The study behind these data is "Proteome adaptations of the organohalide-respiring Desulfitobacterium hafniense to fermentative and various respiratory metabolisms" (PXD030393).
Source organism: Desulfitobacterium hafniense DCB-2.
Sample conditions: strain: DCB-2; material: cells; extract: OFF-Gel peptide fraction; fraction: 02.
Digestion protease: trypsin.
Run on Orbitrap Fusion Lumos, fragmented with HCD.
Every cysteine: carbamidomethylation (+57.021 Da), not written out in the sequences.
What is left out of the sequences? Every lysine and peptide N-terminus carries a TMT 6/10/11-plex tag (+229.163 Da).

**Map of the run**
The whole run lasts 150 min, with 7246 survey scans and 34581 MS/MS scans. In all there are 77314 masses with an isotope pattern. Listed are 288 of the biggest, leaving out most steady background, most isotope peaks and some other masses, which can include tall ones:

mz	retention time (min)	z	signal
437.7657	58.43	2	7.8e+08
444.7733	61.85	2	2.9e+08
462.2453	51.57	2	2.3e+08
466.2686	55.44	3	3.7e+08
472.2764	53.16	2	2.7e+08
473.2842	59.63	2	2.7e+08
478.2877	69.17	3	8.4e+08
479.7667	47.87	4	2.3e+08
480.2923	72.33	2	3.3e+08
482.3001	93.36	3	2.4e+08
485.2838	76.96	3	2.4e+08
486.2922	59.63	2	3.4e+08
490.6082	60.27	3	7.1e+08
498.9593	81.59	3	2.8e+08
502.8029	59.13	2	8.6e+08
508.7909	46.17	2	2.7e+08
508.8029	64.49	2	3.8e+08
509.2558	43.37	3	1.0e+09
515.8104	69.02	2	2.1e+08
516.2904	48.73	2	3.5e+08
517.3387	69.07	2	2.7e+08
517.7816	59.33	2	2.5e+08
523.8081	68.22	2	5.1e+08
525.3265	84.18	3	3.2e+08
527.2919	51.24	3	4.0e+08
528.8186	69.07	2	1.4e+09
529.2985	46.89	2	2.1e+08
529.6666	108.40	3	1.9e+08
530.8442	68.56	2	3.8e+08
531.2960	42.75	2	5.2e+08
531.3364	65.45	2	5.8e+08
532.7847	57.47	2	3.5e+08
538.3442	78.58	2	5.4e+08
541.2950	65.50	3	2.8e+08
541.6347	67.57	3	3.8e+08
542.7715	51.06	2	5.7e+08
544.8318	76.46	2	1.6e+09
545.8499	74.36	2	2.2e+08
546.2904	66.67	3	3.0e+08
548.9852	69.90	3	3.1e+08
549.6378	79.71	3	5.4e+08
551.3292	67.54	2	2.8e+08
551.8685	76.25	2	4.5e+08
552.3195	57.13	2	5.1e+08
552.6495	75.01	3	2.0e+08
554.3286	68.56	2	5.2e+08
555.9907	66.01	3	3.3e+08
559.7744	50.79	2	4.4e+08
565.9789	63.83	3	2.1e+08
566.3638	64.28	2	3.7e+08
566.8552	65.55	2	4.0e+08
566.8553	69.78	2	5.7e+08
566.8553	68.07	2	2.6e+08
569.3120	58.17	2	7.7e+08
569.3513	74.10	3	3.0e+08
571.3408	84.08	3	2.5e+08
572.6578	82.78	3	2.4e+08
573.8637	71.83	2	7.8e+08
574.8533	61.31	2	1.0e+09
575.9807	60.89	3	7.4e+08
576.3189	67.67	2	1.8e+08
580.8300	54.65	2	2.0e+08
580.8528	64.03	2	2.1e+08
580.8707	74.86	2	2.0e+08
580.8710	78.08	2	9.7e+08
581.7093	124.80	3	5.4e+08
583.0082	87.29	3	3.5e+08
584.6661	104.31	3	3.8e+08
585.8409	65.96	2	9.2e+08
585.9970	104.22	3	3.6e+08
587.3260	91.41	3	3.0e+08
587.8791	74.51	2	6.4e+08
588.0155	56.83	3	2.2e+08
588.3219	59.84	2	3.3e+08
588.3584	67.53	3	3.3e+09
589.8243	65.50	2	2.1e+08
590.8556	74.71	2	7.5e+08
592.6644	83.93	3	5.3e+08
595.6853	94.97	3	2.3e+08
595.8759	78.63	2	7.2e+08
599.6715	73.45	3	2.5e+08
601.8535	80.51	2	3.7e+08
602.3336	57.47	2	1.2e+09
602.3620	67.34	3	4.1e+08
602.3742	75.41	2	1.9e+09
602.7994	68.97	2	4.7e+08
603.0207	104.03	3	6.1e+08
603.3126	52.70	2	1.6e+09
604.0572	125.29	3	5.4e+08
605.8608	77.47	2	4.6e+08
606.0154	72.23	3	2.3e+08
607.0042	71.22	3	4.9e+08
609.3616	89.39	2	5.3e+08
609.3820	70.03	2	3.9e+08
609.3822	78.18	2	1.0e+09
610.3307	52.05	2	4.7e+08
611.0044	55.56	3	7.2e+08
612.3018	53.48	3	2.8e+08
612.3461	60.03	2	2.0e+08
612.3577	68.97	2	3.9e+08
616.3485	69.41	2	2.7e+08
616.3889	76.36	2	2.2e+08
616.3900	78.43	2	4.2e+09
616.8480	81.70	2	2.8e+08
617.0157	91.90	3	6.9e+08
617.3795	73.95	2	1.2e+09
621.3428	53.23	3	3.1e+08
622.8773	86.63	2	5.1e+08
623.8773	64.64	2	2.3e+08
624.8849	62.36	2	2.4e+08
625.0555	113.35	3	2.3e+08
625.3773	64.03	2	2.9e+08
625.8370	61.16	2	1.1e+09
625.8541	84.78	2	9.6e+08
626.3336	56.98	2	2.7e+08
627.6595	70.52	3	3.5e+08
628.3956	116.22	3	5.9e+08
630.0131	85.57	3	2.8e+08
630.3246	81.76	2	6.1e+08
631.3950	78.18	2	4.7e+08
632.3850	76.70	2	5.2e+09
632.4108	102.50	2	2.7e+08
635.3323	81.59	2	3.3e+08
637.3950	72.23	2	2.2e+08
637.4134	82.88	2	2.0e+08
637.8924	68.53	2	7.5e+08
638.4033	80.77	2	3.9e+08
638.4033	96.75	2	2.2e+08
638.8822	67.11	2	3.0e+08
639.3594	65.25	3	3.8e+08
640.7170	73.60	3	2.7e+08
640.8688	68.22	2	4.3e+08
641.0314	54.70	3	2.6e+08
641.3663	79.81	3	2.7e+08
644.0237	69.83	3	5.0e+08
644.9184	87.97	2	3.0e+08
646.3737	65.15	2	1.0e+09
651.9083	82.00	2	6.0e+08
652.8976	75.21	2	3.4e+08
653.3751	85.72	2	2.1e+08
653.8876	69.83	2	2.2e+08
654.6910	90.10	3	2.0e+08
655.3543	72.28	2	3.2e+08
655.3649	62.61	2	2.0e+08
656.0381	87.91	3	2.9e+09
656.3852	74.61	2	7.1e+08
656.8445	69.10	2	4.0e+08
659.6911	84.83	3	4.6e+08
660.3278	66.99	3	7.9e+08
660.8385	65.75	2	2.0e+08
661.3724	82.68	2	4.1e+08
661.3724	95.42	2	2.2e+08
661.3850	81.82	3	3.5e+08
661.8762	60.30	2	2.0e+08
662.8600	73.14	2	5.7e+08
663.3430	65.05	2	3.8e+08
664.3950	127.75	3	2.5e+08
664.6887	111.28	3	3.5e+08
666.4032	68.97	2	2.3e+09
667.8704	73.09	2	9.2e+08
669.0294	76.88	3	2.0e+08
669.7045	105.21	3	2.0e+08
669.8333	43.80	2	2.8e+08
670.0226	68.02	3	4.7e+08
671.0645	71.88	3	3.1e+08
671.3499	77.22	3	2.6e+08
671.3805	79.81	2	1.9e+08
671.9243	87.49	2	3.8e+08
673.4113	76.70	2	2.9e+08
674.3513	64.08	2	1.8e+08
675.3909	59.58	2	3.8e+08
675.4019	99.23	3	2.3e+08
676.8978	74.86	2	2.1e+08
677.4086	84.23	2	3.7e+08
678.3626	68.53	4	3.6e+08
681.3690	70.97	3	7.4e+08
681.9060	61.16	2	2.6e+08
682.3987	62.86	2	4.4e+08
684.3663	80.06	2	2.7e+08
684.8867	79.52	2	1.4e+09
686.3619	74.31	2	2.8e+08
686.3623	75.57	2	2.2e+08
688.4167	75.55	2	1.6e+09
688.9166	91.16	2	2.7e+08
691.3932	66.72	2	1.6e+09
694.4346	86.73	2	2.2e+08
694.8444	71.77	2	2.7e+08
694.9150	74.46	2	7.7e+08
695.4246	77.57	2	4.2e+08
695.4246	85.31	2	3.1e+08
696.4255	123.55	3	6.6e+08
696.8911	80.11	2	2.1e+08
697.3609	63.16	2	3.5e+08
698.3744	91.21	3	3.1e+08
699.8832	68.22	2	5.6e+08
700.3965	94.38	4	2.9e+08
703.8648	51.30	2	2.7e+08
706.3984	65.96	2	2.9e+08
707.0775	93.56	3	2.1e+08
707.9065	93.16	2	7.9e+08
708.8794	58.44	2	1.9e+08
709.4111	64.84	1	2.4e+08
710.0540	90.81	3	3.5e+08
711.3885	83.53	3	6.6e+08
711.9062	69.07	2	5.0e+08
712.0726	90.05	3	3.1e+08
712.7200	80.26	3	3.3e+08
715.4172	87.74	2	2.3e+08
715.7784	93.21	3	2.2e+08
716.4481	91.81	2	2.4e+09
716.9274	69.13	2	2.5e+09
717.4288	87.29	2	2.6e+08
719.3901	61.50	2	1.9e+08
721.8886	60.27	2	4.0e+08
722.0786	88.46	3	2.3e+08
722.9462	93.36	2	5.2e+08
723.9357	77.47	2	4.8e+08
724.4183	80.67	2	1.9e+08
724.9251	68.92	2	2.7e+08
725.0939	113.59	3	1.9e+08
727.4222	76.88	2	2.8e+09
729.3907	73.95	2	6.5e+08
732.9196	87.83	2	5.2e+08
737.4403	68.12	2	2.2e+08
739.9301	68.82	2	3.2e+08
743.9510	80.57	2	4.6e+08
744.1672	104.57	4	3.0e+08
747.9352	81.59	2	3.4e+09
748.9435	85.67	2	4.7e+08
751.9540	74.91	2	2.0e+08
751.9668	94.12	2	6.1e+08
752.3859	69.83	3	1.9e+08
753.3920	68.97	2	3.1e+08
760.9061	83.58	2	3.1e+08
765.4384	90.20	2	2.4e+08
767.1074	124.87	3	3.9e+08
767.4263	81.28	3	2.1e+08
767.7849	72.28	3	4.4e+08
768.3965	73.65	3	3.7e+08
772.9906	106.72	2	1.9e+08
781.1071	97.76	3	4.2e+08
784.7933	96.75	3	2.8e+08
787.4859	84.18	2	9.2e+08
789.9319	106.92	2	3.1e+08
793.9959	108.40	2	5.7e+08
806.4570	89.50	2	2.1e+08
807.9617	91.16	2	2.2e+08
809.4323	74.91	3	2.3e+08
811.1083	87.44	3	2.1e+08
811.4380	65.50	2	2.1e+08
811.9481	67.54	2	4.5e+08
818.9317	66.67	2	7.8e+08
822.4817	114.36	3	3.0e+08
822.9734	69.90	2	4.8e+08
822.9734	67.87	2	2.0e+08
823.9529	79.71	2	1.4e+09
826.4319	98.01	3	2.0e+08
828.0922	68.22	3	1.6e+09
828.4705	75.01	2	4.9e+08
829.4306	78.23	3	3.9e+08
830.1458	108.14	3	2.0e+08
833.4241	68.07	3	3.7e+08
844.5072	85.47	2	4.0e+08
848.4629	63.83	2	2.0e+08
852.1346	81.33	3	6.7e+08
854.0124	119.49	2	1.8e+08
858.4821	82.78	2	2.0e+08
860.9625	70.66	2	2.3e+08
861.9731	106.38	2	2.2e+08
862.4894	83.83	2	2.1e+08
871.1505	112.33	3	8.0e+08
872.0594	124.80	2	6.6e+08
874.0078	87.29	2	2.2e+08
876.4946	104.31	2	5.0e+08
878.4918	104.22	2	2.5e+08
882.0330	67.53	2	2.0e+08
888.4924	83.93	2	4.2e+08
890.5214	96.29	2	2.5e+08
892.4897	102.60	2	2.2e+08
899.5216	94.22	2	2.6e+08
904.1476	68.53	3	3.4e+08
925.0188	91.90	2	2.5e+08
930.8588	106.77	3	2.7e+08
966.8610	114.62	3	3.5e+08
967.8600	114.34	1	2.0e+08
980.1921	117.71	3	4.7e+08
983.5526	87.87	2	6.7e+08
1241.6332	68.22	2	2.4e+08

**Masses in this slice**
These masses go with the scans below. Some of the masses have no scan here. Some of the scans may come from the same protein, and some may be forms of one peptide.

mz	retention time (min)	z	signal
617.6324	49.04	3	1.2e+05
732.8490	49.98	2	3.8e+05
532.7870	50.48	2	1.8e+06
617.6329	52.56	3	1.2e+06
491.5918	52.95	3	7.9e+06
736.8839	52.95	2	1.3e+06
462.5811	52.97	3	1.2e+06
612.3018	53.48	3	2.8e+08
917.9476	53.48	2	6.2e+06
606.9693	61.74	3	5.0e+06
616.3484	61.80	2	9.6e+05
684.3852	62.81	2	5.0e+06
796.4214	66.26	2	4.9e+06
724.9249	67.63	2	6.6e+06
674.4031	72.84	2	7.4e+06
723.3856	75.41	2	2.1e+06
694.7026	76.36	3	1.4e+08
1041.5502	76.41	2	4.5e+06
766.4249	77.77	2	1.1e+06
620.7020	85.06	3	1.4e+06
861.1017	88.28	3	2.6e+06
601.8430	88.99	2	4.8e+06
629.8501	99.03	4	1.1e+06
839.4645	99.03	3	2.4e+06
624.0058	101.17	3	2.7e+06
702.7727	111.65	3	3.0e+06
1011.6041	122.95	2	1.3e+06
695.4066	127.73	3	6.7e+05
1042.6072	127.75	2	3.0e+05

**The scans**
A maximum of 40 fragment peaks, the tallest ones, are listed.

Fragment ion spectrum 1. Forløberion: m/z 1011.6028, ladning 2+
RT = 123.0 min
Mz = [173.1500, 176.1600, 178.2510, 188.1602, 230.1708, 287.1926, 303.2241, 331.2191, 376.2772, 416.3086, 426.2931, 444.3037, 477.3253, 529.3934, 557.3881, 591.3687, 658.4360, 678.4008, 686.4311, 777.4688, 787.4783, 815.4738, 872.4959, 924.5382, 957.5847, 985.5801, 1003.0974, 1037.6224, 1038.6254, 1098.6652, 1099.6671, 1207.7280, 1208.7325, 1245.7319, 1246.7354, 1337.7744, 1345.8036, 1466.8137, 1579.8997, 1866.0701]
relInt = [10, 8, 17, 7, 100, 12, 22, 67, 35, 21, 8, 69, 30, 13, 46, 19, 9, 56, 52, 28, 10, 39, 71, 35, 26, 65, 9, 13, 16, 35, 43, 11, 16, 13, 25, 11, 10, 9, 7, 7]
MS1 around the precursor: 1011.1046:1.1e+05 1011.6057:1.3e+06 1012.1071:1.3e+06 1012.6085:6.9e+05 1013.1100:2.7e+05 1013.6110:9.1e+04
Assignment: TLLEGKASEMGAK (confidence 75%)
Source protein: ATP synthase gamma chain (atpG, B8FZ35), if the peptide is right
Fragment assignments:
whole tag: 230.17
a1: 303.22
b1: 331.22
y1: 376.28
a2: 416.31
b2-H2O: 426.29
b2: 444.30
a3: 529.39
b3: 557.39
a4: 658.44
b4: 686.43

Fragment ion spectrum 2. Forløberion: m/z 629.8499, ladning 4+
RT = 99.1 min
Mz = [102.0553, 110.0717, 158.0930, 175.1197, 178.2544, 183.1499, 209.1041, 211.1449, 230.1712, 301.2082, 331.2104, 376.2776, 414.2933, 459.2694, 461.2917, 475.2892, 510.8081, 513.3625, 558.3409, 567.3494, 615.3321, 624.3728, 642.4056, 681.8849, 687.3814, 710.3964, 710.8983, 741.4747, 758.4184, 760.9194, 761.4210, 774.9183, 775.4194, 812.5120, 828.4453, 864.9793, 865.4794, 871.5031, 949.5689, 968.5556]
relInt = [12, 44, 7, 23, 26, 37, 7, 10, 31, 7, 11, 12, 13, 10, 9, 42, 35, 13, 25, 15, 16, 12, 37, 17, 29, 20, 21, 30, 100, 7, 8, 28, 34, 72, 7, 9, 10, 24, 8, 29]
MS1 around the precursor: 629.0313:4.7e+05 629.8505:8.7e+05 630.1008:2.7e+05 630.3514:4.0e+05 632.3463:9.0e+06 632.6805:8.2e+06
Assignment: AIVEVAHALNDGEPIAEVQGVR (confidence 99%)
Source protein: Radical SAM domain protein (Dhaf_3126, B8G088)
Fragment assignments:
immonium E: 102.06
immonium H: 110.07
y1-NH3: 158.09
y1: 175.12
int(PI-CO): 183.15
int(AH): 209.10
int(PI): 211.14
whole tag: 230.17
b1: 301.21
y3: 331.21
b2: 414.29
y4: 459.27
b7^2: 475.29
b8^2: 510.81
b3: 513.36
y5: 558.34
b9^2: 567.35
b10^2: 624.37
b4: 642.41
b11^2: 681.88
y6: 687.38
b12^2: 710.40
b12^2 isotope: 710.90
b5: 741.47
y7: 758.42
b13^2: 774.92
b13^2 isotope: 775.42
b6: 812.51
y8: 871.50
b7: 949.57
y9: 968.56

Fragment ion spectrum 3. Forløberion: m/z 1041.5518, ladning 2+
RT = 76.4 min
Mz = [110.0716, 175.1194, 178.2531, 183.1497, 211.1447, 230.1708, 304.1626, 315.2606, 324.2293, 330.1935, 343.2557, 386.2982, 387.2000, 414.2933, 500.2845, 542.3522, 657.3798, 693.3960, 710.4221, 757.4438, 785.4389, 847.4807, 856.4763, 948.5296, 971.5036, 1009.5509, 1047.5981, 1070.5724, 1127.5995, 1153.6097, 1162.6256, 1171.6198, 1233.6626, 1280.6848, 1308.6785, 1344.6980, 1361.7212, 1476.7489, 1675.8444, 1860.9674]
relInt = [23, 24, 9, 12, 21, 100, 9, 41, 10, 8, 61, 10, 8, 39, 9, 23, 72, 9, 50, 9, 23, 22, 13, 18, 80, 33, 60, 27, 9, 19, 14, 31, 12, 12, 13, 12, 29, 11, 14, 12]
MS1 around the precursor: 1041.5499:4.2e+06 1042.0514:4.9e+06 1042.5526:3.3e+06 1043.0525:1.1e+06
Assignment: LAQDQADVTHPLLM[+15.9949]ER (confidence 90%) / LAQDQADVTHP[+15.9949]LLMER (confidence 10%)
Source protein: ATP synthase gamma chain (atpG, B8FZ35)
Fragment assignments under the best match:
immonium H: 110.07
y1: 175.12
int(PL-CO): 183.15
int(PL): 211.14
whole tag: 230.17
y2: 304.16
a1: 315.26
int(PLL): 324.23
b1: 343.26
a2: 386.30
y3-CH4SO: 387.20
b2: 414.29
y4-CH4SO: 500.28
b3: 542.35
b4: 657.38
y6-CH4SO: 710.42
a5: 757.44
b5: 785.44
y7-CH4SO: 847.48
b6: 856.48
y8-CH4SO: 948.53
b7: 971.50
parent-CH4SO^2: 1009.55
y9-CH4SO: 1047.60
b8: 1070.57
b9-H2O: 1153.61
y10-CH4SO: 1162.63
b9: 1171.62
y11-CH4SO: 1233.66
a10: 1280.68
b10: 1308.68
y12-CH4SO: 1361.72
y13-CH4SO: 1476.75
y15-CH4SO: 1675.84

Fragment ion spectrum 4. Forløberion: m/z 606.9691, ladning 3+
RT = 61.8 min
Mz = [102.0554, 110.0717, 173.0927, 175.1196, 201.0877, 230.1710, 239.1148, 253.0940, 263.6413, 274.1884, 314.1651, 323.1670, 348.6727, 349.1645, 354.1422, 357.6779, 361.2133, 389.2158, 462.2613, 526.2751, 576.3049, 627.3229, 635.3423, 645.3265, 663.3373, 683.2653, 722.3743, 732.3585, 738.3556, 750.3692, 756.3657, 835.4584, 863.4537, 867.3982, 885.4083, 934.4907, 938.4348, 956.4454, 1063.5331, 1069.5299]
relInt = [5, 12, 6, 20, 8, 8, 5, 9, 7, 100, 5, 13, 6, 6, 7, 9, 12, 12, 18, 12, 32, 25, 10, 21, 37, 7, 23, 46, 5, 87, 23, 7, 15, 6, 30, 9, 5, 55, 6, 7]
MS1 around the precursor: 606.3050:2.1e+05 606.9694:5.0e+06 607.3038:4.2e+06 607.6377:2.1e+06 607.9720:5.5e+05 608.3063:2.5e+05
Assignment: MTNSSIAEETHDVR (confidence 99%)
Source protein: ATP synthase gamma chain (atpG, B8FZ35)
Fragment assignments:
immonium E: 102.06
immonium H: 110.07
int(AE-CO): 173.09
y1: 175.12
int(AE): 201.09
whole tag: 230.17
int(TH): 239.11
int(HD): 253.09
y4^2: 263.64
y2: 274.19
y5^2: 314.17
int(THD): 354.14
b1: 361.21
y3: 389.22
b2: 462.26
y4: 526.28
b3: 576.30
y5: 627.32
a4: 635.34
b4-H2O: 645.33
b4: 663.34
a5: 722.37
b5-H2O: 732.36
y6-H2O: 738.36
b5: 750.37
y6: 756.37
a6: 835.46
b6: 863.45
y7-H2O: 867.40
y7: 885.41
b7: 934.49
y8-H2O: 938.43
y8: 956.45
b8: 1063.53
y9: 1069.53

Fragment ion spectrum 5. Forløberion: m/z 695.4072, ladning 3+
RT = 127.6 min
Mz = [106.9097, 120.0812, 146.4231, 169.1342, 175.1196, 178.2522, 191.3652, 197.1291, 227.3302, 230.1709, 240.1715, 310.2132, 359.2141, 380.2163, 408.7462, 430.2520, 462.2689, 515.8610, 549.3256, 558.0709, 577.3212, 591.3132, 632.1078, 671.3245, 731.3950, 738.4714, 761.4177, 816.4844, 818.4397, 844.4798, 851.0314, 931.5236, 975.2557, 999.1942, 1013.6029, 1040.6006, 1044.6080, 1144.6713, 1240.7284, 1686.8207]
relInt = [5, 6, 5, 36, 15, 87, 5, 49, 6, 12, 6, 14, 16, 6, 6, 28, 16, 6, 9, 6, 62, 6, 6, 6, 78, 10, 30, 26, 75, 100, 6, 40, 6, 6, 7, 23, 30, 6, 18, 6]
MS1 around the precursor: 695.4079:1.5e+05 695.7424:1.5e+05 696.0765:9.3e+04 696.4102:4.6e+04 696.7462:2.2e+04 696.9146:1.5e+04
Assignment: EAFPGLPVIIGGIESSLR (confidence 99%)
Source protein: Radical SAM domain protein (Dhaf_3126, B8G088)
Fragment assignments:
immonium F: 120.08
int(PV-CO): 169.13
y1: 175.12
int(PV): 197.13
whole tag: 230.17
int(LPV): 310.21
b1: 359.21
b2: 430.25
y4: 462.27
a3: 549.33
b3: 577.32
y5: 591.31
b5: 731.40
y7: 761.42
a6: 816.48
y8: 818.44
b6: 844.48
y9: 931.52
b8: 1040.60
y10: 1044.61
y12: 1240.73

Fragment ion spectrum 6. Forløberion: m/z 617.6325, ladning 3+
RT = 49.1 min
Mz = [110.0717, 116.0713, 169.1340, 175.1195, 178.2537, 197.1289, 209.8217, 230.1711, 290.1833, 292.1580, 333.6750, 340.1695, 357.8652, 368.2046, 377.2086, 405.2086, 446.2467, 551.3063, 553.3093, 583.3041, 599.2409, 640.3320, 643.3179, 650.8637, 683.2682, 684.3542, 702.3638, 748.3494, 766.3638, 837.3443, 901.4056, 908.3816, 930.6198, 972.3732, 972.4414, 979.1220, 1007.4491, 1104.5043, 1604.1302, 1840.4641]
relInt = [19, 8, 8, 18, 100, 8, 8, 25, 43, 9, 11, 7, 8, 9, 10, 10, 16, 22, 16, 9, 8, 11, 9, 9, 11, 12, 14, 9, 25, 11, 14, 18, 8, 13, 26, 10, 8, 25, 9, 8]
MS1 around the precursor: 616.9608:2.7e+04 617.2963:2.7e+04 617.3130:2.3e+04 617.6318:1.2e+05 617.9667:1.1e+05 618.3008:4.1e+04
Assignment: unassigned

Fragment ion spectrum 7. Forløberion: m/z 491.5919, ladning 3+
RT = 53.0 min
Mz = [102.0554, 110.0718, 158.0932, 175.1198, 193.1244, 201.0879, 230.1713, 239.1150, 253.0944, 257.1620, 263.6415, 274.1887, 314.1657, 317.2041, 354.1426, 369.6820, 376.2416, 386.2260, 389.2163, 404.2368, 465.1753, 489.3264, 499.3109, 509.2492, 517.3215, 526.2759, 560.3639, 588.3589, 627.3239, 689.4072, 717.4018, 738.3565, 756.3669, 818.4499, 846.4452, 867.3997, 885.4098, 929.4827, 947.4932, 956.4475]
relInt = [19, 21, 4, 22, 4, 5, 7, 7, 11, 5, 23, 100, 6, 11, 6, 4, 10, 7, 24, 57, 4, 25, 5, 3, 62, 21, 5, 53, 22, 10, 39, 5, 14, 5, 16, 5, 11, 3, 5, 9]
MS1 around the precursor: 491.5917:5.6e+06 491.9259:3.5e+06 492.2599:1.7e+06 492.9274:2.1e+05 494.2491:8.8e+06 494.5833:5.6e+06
Relative to scan 4, the neutral mass is about 346.13 Da lighter. The peaks in common include scan 4's y3, y4, y4^2, y5, y5^2, y6, y7 and y8. Shifted by that mass: scan 4's b4 to 317.20 (b1 here), b5 to 404.24 (b2 here), b6 to 517.32 (b3 here), b7 to 588.36 (b4 here), b8 to 717.40 (b5 here).
Assignment: SSIAEETHDVR (confidence 99%)
Source protein: ATP synthase gamma chain (atpG, B8FZ35)
Fragment assignments:
immonium E: 102.06
immonium H: 110.07
y1-NH3: 158.09
y1: 175.12
int(AE): 201.09
whole tag: 230.17
int(TH): 239.12
int(HD): 253.09
y2-NH3: 257.16
y4^2: 263.64
y2: 274.19
y5^2: 314.17
b1: 317.20
int(THD): 354.14
y6-H2O^2: 369.68
a2: 376.24
b2-H2O: 386.23
y3: 389.22
b2: 404.24
a3: 489.33
b3-H2O: 499.31
y4-NH3: 509.25
b3: 517.32
y4: 526.28
a4: 560.36
b4: 588.36
y5: 627.32
a5: 689.41
b5: 717.40
y6-H2O: 738.36
y6: 756.37
a6: 818.45
b6: 846.45
y7-H2O: 867.40
y7: 885.41
b7-H2O: 929.48
b7: 947.49
y8: 956.45

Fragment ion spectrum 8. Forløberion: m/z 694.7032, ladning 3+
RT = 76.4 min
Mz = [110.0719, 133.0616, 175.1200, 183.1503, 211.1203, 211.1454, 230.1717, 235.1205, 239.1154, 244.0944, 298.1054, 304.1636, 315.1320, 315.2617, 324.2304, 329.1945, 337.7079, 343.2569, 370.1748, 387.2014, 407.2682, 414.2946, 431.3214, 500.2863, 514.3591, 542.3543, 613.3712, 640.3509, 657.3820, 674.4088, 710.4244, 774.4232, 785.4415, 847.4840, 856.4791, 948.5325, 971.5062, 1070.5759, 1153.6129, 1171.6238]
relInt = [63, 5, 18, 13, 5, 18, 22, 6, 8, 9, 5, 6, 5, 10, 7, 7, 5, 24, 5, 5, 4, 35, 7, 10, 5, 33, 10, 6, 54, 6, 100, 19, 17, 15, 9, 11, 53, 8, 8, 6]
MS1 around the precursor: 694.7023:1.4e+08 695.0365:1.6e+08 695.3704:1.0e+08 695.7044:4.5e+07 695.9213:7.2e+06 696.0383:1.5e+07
Same neutral mass as scan 3, at another charge and at about the same time. Recurring here: that scan's b4, b5, b6, b7, b8, b9, y1 and y2.
Assignment: LAQDQADVTHPLLM[+15.9949]ER (confidence 90%) / LAQDQADVTHP[+15.9949]LLMER (confidence 10%)
Source protein: ATP synthase gamma chain (atpG, B8FZ35)
Fragment assignments under the best match:
immonium H: 110.07
y1: 175.12
int(PL-CO): 183.15
int(TH-CO): 211.12
int(PL): 211.15
whole tag: 230.17
int(HP): 235.12
int(TH): 239.12
int(QD): 244.09
y2: 304.16
int(AQD): 315.13
a1: 315.26
int(PLL): 324.23
b1: 343.26
y3-CH4SO: 387.20
b2: 414.29
y4-CH4SO: 500.29
a3: 514.36
b3: 542.35
y5-CH4SO: 613.37
b4-NH3: 640.35
b4: 657.38
y6-CH4SO: 710.42
y6: 774.42
b5: 785.44
y7-CH4SO: 847.48
b6: 856.48
y8-CH4SO: 948.53
b7: 971.51
b8: 1070.58
b9-H2O: 1153.61
b9: 1171.62

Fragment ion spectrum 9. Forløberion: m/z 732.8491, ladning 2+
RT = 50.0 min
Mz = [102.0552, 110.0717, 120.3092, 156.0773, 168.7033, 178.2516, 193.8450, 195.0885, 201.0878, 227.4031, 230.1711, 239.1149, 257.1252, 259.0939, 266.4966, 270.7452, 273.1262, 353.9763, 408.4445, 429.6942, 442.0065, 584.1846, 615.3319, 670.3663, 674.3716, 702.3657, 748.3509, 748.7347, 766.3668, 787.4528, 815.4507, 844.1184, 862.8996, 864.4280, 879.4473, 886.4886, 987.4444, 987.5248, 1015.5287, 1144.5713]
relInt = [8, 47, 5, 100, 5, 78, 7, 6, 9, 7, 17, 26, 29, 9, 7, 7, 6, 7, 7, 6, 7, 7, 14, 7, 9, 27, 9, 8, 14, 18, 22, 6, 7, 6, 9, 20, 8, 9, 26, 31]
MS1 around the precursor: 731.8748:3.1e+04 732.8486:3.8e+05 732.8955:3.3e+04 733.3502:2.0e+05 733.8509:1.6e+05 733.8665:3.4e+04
Assignment: M[+15.9949]TNSSIAEETH (confidence 99%)
Source protein: ATP synthase gamma chain (atpG, B8FZ35)
Fragment assignments:
immonium E: 102.06
immonium H: 110.07
y1: 156.08
whole tag: 230.17
y2-H2O: 239.11
y2: 257.13
b4-CH4SO: 615.33
b5-CH4SO: 702.37
b5-H2O: 748.35
b5: 766.37
b6-CH4SO: 815.45
b6: 879.45
b7-CH4SO: 886.49
y9: 987.44
b8-CH4SO: 1015.53
b9-CH4SO: 1144.57

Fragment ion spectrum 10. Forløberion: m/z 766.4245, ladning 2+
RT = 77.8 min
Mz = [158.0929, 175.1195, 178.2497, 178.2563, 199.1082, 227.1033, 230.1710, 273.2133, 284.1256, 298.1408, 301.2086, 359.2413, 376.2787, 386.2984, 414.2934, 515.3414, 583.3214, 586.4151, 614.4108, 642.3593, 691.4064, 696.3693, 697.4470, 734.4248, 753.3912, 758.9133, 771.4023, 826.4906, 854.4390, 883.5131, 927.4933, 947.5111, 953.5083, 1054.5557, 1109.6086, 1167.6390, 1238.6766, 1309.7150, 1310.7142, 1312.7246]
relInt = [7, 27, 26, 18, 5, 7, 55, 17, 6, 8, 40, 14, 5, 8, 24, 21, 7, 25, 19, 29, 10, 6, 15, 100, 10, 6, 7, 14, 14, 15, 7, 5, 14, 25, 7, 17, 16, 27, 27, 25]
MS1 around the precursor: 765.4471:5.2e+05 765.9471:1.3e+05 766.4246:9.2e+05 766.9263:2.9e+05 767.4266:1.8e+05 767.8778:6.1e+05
Assignment: AITVM[+15.9949]EGPEALR (confidence 99%)
Source protein: Uncharacterized protein (Dhaf_0102, B8FY66)
Fragment assignments:
y1-NH3: 158.09
y1: 175.12
whole tag: 230.17
a1: 273.21
int(EGP): 284.13
int(PEA): 298.14
b1: 301.21
y3: 359.24
a2: 386.30
b2: 414.29
b3: 515.34
a4: 586.42
b4: 614.41
y6: 642.36
b5-CH4SO: 697.45
parent-CH4SO^2: 734.42
y7-H2O: 753.39
y7: 771.40
b6-CH4SO: 826.49
y8-CH4SO: 854.44
b7-CH4SO: 883.51
b7: 947.51
y9-CH4SO: 953.51
y10-CH4SO: 1054.56
b9-CH4SO: 1109.61
y11-CH4SO: 1167.64

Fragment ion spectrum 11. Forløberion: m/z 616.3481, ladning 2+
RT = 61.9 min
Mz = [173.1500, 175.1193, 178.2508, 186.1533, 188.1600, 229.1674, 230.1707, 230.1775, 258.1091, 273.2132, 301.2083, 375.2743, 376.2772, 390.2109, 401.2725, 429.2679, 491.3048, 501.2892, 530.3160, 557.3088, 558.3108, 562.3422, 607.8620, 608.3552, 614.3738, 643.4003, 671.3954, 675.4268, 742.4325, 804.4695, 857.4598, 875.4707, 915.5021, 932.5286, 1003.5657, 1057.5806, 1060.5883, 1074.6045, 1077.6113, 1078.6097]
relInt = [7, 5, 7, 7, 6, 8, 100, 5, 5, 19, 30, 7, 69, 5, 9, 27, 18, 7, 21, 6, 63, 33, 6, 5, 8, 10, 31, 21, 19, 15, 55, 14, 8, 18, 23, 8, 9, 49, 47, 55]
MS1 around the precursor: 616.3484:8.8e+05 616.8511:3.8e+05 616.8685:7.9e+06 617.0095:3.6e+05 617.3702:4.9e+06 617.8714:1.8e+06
Assignment: EAAIVEGASR (confidence 70%)
Source protein: Binding-protein-dependent transport systems inner membrane component (Dhaf_2631, B8FVE8), if the peptide is right
Fragment assignments:
y1: 175.12
whole tag: 230.17
y4: 390.21
b3: 501.29
b4: 614.37
b9: 1057.58

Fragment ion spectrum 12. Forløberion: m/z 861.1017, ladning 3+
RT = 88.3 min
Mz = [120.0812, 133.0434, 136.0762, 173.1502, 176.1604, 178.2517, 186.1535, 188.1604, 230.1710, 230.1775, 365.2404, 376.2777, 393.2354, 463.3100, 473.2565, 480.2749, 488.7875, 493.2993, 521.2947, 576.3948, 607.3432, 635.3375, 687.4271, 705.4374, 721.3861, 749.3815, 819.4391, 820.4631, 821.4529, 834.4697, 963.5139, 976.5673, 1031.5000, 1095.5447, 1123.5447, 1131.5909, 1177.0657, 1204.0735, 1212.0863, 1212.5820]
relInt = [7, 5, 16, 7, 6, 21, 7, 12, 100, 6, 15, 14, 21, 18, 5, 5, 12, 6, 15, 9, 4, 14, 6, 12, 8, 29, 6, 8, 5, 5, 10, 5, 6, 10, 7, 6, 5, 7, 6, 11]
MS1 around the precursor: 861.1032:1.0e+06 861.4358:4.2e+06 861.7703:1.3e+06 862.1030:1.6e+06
Assignment: YQNNLTCYFGDRDELSK (confidence 99%)
Source protein: Uncharacterized protein (Dhaf_0102, B8FY66)
Fragment assignments:
immonium F: 120.08
immonium C(cam): 133.04
immonium Y: 136.08
whole tag: 230.17
a1: 365.24
y1: 376.28
b1: 393.24
y2: 463.31
y6-NH3^2: 480.27
y6^2: 488.79
a2: 493.30
b2: 521.29
y3: 576.39
a3: 607.34
b3: 635.34
y4-H2O: 687.43
y4: 705.44
a4: 721.39
b4: 749.38
y5: 820.46
b6: 963.51
y6: 976.57
a7: 1095.54
b7: 1123.54
y8-NH3: 1131.59

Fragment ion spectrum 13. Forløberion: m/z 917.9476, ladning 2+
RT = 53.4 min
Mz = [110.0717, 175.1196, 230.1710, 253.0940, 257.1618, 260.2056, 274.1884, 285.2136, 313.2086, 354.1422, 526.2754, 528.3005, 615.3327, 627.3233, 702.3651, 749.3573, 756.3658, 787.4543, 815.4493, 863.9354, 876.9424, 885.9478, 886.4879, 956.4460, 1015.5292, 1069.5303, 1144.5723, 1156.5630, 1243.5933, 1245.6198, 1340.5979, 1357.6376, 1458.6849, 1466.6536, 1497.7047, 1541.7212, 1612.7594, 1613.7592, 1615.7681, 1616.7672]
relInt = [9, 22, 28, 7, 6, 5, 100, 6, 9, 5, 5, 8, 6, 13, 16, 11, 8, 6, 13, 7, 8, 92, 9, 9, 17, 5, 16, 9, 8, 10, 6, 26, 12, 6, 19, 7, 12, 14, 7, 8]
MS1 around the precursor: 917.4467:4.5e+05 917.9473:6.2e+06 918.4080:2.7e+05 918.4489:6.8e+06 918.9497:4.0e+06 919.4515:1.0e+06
Compared with scan 4, this peptide measures about 16.00 Da heavier. Recurring here: scan 4's y1, y2, y4, y5, y6, y8 and y9.
Assignment: M[+15.9949]TNSSIAEETHDVR (confidence 99%)
Source protein: ATP synthase gamma chain (atpG, B8FZ35)
Fragment assignments:
immonium H: 110.07
y1: 175.12
whole tag: 230.17
int(HD): 253.09
y2-NH3: 257.16
y2: 274.19
int(THD): 354.14
y4: 526.28
b3-CH4SO: 528.30
b4-CH4SO: 615.33
y5: 627.32
b5-CH4SO: 702.37
y6: 756.37
b6-CH4SO: 815.45
parent-CH4SO^2: 885.95
b7-CH4SO: 886.49
y8: 956.45
b8-CH4SO: 1015.53
y9: 1069.53
b9-CH4SO: 1144.57
y10: 1156.56
y11: 1243.59
b10-CH4SO: 1245.62
y12: 1357.64
y13: 1458.68
b12-CH4SO: 1497.70

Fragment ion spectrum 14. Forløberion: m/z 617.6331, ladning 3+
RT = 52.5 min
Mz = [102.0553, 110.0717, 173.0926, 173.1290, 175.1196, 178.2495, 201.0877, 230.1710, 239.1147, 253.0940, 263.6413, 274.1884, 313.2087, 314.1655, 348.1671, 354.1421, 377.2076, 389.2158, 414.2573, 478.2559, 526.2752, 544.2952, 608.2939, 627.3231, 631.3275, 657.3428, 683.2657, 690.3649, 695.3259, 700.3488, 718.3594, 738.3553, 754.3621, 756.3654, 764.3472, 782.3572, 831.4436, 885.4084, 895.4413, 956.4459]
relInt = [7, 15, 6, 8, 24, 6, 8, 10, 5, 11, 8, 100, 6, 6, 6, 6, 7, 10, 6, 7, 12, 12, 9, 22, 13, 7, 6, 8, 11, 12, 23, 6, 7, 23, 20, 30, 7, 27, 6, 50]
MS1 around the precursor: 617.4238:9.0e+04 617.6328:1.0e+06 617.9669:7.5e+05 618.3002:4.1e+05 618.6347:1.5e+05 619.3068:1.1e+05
Compared with scan 4, the neutral mass is about 31.99 Da heavier. Recurring here: that scan's y3, y4, y4^2, y5, y5^2, y6, y7 and y8. Shifted by that mass: that scan's b3 to 608.29, b4 to 695.33, b5 to 782.36, b6 to 895.44.
Assignment: M[+31.9898]TNSSIAEETHDVR (confidence 85%)
Source protein: ATP synthase gamma chain (atpG, B8FZ35)
Fragment assignments:
immonium E: 102.06
immonium H: 110.07
int(AE-CO): 173.09
y1: 175.12
int(AE): 201.09
whole tag: 230.17
int(TH): 239.11
int(HD): 253.09
y4^2: 263.64
y2: 274.19
y5^2: 314.17
int(THD): 354.14
y3: 389.22
y4: 526.28
b3: 608.29
y5: 627.32
b4: 695.33
y6-H2O: 738.36
a5: 754.36
y6: 756.37
b5-H2O: 764.35
b5: 782.36
y7: 885.41
b6: 895.44
y8: 956.45

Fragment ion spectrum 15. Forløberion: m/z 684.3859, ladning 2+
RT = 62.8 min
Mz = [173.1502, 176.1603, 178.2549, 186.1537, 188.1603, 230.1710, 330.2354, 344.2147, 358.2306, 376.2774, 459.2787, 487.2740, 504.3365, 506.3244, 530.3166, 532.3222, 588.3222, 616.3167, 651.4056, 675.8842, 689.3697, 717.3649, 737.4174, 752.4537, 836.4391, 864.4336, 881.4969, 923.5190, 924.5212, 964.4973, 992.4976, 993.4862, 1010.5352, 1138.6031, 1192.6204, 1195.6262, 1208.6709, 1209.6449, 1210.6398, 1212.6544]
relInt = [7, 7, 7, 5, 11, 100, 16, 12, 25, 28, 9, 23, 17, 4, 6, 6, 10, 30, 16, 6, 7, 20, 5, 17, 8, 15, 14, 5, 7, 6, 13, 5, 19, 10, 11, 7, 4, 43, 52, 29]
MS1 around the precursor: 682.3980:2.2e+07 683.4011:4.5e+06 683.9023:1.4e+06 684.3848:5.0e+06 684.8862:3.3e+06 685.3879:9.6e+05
Assignment: QEETFQK (confidence 99%)
Source protein: ABC transporter related (Dhaf_2848, B8FXF2)
Fragment assignments:
whole tag: 230.17
a1: 330.24
b1: 358.23
y1: 376.28
a2: 459.28
b2: 487.27
y2: 504.34
a3: 588.32
b3: 616.32
y3: 651.41
a4: 689.37
b4: 717.36
y4: 752.45
a5: 836.44
b5: 864.43
y5: 881.50
a6: 964.50
b6: 992.50
y6: 1010.54

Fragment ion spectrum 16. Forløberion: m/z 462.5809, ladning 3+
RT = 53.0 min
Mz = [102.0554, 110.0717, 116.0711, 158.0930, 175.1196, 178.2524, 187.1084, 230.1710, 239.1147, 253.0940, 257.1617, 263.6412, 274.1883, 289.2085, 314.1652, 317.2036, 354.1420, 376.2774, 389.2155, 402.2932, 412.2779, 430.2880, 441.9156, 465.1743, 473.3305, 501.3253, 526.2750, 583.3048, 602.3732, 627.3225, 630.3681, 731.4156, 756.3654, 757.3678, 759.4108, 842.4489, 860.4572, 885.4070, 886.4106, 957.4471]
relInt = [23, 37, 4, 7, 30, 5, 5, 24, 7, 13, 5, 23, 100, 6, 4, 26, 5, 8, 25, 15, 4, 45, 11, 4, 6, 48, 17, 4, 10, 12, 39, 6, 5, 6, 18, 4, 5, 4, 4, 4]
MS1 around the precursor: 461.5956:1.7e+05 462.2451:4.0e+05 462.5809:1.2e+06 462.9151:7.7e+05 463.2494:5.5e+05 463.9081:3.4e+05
Relative to scan 7, this peptide measures about 87.03 Da lighter. The two peak together, so the shorter may have broken off the longer in the ion source. Recurring here: scan 7's y2, y3, y4, y4^2, y5, y5^2, y6 and y7. Moved by the same mass: that scan's b3 to 430.29 (b2 here), b4 to 501.33 (b3 here), b5 to 630.37 (b4 here), b6 to 759.41 (b5 here), b7 to 860.46 (b6 here).
Assignment: SIAEETHDVR (confidence 99%)
Source protein: ATP synthase gamma chain (atpG, B8FZ35)
Fragment assignments:
immonium E: 102.06
immonium H: 110.07
y1-NH3: 158.09
y1: 175.12
whole tag: 230.17
int(TH): 239.11
int(HD): 253.09
y2-NH3: 257.16
y4^2: 263.64
y2: 274.19
a1: 289.21
y5^2: 314.17
b1: 317.20
int(THD): 354.14
y3: 389.22
a2: 402.29
b2-H2O: 412.28
b2: 430.29
a3: 473.33
b3: 501.33
y4: 526.28
a4: 602.37
y5: 627.32
b4: 630.37
a5: 731.42
y6: 756.37
b5: 759.41
b6-H2O: 842.45
b6: 860.46
y7: 885.41
y7 isotope: 886.41

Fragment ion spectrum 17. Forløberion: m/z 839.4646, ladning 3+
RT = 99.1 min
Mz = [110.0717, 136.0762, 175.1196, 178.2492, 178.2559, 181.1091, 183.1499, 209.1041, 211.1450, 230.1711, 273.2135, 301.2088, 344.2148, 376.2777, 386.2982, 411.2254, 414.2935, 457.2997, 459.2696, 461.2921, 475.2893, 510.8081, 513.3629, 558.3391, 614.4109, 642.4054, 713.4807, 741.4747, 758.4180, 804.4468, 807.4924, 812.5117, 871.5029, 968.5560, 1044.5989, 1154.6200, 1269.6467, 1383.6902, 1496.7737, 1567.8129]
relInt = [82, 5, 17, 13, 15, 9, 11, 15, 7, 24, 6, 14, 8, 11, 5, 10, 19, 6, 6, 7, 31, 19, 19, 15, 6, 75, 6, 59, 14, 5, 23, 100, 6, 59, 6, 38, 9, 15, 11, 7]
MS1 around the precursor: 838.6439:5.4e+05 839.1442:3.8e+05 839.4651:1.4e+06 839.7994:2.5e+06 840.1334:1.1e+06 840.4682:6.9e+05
Same neutral mass as scan 2, in a different charge state and at about the same time. Shared peaks include scan 2's b7^2, b8^2, y1, y4, y5, y7, y8 and y9.
Assignment: AIVEVAHALNDGEPIAEVQGVR (confidence 99%)
Source protein: Radical SAM domain protein (Dhaf_3126, B8G088)
Fragment assignments:
immonium H: 110.07
y1: 175.12
int(AH-CO): 181.11
int(PI-CO): 183.15
int(AH): 209.10
int(PI): 211.15
whole tag: 230.17
a1: 273.21
b1: 301.21
a2: 386.30
int(EPIA): 411.23
b2: 414.29
y4: 459.27
b7^2: 475.29
b8^2: 510.81
b3: 513.36
y5: 558.34
a4: 614.41
b4: 642.41
a5: 713.48
b5: 741.47
y7: 758.42
b6: 812.51
y8: 871.50
y9: 968.56
y11: 1154.62
y12: 1269.65
y13: 1383.69
y14: 1496.77
y15: 1567.81

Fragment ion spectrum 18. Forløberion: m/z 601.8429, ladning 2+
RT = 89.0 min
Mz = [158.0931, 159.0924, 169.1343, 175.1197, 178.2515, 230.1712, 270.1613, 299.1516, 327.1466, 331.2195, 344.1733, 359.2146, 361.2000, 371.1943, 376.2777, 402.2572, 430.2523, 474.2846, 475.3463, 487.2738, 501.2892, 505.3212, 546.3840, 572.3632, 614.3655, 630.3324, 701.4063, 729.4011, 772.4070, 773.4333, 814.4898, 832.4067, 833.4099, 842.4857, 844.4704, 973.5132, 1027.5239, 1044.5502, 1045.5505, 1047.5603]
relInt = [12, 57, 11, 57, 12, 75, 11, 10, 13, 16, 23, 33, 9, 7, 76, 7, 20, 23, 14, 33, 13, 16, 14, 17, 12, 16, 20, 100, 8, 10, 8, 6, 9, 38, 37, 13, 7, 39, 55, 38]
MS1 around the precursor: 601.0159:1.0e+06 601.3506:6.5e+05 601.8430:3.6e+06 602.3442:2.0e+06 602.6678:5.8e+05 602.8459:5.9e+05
Assignment: EAGLELWR (confidence 90%)
Source protein: Uncharacterized protein (Dhaf_0102, B8FY66)
Fragment assignments:
y1-NH3: 158.09
immonium W: 159.09
y1: 175.12
whole tag: 230.17
a1: 331.22
y2-NH3: 344.17
b1: 359.21
y2: 361.20
int(AGLE): 371.19
a2: 402.26
b2: 430.25
y3: 474.28
b3: 487.27
a5: 701.41
b5: 729.40
y6: 773.43
a6: 814.49
b6: 842.49
y7: 844.47

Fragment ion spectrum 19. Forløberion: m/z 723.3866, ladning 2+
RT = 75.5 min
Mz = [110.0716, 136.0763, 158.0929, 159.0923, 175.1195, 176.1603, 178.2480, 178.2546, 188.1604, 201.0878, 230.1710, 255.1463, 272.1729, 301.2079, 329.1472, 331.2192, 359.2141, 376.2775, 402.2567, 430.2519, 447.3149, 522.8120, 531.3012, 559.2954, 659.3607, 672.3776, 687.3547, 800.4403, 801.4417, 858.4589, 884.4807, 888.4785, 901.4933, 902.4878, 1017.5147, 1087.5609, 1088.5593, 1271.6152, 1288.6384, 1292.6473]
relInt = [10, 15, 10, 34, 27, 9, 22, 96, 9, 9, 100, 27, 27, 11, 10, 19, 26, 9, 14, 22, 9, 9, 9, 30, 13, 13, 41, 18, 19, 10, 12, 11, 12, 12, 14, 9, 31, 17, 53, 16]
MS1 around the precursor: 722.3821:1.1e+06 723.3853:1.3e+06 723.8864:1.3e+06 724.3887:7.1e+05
Assignment: EAEQLTWSPR (confidence 99%)
Source protein: Radical SAM domain protein (Dhaf_3126, B8G088)
Fragment assignments:
y1-NH3: 158.09
immonium W: 159.09
y1: 175.12
whole tag: 230.17
y2-NH3: 255.15
y2: 272.17
int(AEQ): 329.15
a1: 331.22
b1: 359.21
a2: 402.26
b2: 430.25
a3: 531.30
b3: 559.30
a4: 659.36
b4: 687.35
b5: 800.44
b5 isotope: 801.44
b6: 901.49
b7: 1087.56

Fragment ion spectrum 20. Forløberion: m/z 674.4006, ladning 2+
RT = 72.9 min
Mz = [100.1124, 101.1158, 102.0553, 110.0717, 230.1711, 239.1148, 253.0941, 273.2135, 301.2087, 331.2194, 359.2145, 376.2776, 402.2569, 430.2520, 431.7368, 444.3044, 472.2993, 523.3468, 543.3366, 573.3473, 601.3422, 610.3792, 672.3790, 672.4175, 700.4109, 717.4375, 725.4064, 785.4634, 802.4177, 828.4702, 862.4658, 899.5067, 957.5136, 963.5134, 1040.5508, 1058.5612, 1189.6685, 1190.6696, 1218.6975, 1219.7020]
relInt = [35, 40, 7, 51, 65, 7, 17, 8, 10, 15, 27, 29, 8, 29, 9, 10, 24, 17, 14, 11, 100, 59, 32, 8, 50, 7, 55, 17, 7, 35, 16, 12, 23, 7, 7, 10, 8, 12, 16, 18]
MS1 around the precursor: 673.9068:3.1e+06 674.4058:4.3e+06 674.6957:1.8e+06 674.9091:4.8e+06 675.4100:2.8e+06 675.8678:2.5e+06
Assignment: TINEDLGK (confidence 90%)
Source protein: Radical SAM domain protein (Dhaf_3126, B8G088)
Fragment assignments:
immonium E: 102.06
whole tag: 230.17
b1: 331.22
y1: 376.28
b2: 444.30
b5: 802.42
Likely interfering peptide: EIEVQETTHDSFK (3+, m/z 674.36): b2 472.30, y2 523.35, b3 601.34, y3 610.38, b4 700.41, y4 725.41, b5 828.47, y5 862.47, b6 957.51, y6 963.51, b7 1058.56

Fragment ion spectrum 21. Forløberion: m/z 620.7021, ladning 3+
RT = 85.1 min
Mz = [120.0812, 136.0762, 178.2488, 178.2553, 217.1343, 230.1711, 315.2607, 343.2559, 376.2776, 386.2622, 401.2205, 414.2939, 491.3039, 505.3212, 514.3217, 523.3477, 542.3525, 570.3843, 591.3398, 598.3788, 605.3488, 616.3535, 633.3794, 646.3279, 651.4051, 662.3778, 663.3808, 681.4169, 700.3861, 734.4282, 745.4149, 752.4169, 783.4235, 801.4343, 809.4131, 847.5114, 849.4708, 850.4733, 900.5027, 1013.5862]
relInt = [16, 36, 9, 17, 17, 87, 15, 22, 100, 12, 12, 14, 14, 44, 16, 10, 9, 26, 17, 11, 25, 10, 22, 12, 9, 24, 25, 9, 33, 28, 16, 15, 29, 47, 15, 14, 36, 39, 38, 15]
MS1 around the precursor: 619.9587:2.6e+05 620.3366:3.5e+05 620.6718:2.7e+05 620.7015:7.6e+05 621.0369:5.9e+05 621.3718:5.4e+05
Assignment: GVQADTVILTQEK (confidence 99%)
Source protein: Uncharacterized protein (Dhaf_0243, B8G0P2)
Fragment assignments:
whole tag: 230.17
y1: 376.28
b2: 386.26
y2: 505.32
b3: 514.32
y3-NH3: 616.35
y3: 633.38
b5: 700.39
y4: 734.43
b6-H2O: 783.42
b6: 801.43
y5: 847.51
b7: 900.50
b8: 1013.59

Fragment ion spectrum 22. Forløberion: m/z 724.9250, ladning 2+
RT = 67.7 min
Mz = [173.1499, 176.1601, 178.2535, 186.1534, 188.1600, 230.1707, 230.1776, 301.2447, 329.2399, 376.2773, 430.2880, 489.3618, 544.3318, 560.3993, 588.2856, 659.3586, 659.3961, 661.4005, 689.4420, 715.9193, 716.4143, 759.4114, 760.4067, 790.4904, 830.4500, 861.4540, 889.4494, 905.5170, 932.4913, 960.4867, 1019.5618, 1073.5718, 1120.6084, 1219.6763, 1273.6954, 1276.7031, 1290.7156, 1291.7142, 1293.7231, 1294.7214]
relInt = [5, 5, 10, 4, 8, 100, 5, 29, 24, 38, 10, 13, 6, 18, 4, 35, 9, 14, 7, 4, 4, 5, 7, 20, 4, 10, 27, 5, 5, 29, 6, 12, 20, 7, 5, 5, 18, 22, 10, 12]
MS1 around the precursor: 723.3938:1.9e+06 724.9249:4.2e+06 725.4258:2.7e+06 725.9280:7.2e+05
Assignment: VTNDTEAIK (confidence 99%)
Source protein: ABC transporter related (Dhaf_2848, B8FXF2)
Fragment assignments:
whole tag: 230.17
a1: 301.24
b1: 329.24
y1: 376.28
b2: 430.29
y2: 489.36
b3: 544.33
y3: 560.40
b4: 659.36
y4: 689.44
parent-H2O^2: 715.92
parent-NH3^2: 716.41
b5: 760.41
y5: 790.49
a6: 861.45
b6: 889.45
y6: 905.52
a7: 932.49
b7: 960.49
y7: 1019.56
b8: 1073.57
y8: 1120.61

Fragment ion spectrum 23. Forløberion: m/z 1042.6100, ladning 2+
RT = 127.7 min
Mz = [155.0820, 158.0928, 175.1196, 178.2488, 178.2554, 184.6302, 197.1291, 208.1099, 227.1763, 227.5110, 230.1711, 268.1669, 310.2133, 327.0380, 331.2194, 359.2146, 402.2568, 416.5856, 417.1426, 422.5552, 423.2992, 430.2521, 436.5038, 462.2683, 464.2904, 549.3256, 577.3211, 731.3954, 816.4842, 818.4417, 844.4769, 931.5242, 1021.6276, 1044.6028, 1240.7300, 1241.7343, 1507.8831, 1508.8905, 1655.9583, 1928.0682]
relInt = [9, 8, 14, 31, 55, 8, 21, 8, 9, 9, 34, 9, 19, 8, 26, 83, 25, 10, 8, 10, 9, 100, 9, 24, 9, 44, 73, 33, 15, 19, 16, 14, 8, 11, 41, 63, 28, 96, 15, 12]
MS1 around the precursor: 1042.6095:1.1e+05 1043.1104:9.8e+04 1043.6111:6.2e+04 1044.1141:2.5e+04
Same neutral mass as scan 5, in a different charge state and at about the same time. Shared peaks include that scan's b5, b6, y1, y4, y8, y9, y10 and y12.
Assignment: EAFPGLPVIIGGIESSLR (confidence 99%)
Source protein: Radical SAM domain protein (Dhaf_3126, B8G088)
Fragment assignments:
int(PG): 155.08
y1-NH3: 158.09
y1: 175.12
int(PV): 197.13
int(II): 227.18
whole tag: 230.17
int(PGL): 268.17
int(LPV): 310.21
a1: 331.22
b1: 359.21
a2: 402.26
int(LPVI): 423.30
b2: 430.25
y4: 462.27
int(PGLPV): 464.29
a3: 549.33
b3: 577.32
b5: 731.40
a6: 816.48
y8: 818.44
b6: 844.48
y9: 931.52
y10: 1044.60
y12: 1240.73
y12 isotope: 1241.73
y15: 1507.88

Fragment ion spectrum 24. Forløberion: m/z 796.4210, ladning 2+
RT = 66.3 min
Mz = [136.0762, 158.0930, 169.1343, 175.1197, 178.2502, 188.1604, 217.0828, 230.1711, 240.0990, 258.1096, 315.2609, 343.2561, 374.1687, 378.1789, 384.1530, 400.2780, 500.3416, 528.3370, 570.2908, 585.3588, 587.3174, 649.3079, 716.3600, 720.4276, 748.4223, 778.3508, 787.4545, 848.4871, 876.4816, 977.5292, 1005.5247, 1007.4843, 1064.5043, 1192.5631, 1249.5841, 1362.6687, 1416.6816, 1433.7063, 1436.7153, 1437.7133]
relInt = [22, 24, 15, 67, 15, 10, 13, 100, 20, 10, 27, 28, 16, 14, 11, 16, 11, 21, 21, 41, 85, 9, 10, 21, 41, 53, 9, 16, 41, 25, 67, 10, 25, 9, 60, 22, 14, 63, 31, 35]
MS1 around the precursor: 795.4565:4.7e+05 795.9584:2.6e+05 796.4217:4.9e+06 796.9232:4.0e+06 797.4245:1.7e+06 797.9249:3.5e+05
Assignment: LGQGYQEPVSER (confidence 99%)
Source protein: ABC transporter related (Dhaf_2848, B8FXF2)
Fragment assignments:
immonium Y: 136.08
y1-NH3: 158.09
y1: 175.12
int(SE): 217.08
whole tag: 230.17
int(QE-H2O): 240.10
int(QE): 258.11
a1: 315.26
b1: 343.26
y3-NH3: 374.17
b2: 400.28
a3: 500.34
b3: 528.34
y5-NH3: 570.29
b4: 585.36
y5: 587.32
y6: 716.36
a5: 720.43
b5: 748.42
a6: 848.49
b6: 876.48
a7: 977.53
b7: 1005.52
y8: 1007.48
y9: 1064.50
y10: 1192.56
y11: 1249.58

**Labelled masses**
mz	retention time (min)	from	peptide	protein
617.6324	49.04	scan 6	unlabelled	-
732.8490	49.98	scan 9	M[+15.9949]TNSSIAEETH	atpG
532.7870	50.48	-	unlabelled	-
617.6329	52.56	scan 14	M[+31.9898]TNSSIAEETHDVR	atpG
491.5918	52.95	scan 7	SSIAEETHDVR	atpG
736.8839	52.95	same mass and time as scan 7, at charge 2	SSIAEETHDVR	atpG
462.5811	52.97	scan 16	SIAEETHDVR	atpG
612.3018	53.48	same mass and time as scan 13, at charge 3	M[+15.9949]TNSSIAEETHDVR	atpG
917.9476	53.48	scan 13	M[+15.9949]TNSSIAEETHDVR	atpG
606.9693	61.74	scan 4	MTNSSIAEETHDVR	atpG
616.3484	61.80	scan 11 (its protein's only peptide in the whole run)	EAAIVEGASR (uncertain)	Binding-protein-dependent transport systems inner membrane component (B8FVE8), if the peptide is right (rests on one peptide)
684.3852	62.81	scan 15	QEETFQK	ABC transporter related (B8FXF2)
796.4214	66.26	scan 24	LGQGYQEPVSER	ABC transporter related (B8FXF2)
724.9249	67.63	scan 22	VTNDTEAIK	ABC transporter related (B8FXF2)
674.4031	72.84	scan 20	TINEDLGK	Radical SAM domain protein (B8G088)
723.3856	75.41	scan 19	EAEQLTWSPR	Radical SAM domain protein (B8G088)
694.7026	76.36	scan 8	LAQDQADVTHPLLM[+15.9949]ER (site uncertain)	atpG
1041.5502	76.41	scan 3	LAQDQADVTHPLLM[+15.9949]ER (site uncertain)	atpG
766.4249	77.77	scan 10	AITVM[+15.9949]EGPEALR	Uncharacterized protein (B8FY66)
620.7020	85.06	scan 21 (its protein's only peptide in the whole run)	GVQADTVILTQEK	Uncharacterized protein (B8G0P2) (rests on one peptide)
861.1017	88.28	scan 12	YQNNLTCYFGDRDELSK	Uncharacterized protein (B8FY66)
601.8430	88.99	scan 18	EAGLELWR	Uncharacterized protein (B8FY66)
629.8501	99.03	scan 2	AIVEVAHALNDGEPIAEVQGVR	Radical SAM domain protein (B8G088)
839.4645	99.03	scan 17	AIVEVAHALNDGEPIAEVQGVR	Radical SAM domain protein (B8G088)
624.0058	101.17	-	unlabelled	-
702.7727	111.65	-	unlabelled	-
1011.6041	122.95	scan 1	TLLEGKASEMGAK (uncertain)	atpG, if the peptide is right
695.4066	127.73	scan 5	EAFPGLPVIIGGIESSLR	Radical SAM domain protein (B8G088)
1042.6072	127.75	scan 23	EAFPGLPVIIGGIESSLR	Radical SAM domain protein (B8G088)

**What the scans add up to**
- Scans 2, 5, 17, 19, 20 and 23: 4 peptides of Radical SAM domain protein (Dhaf_3126, B8G088). These scans cover residues 130-147, 180-201, 339-348 and 478-485 of its 642 residues.
- Scans 3, 4, 7, 8, 9, 13, 14 and 16: 5 peptides of ATP synthase gamma chain (atpG, B8FZ35). These scans cover residues 56-71 and 98-111 of its 281 residues. Scan 1 may belong here too.
- Scans 10, 12 and 18: 3 peptides of Uncharacterized protein (Dhaf_0102, B8FY66). These scans cover residues 4-11, 59-70 and 89-105 of its 336 residues.
- Scans 15, 22 and 24: 3 peptides of ABC transporter related (Dhaf_2848, B8FXF2). These scans cover residues 139-147, 233-239 and 486-497 of its 606 residues.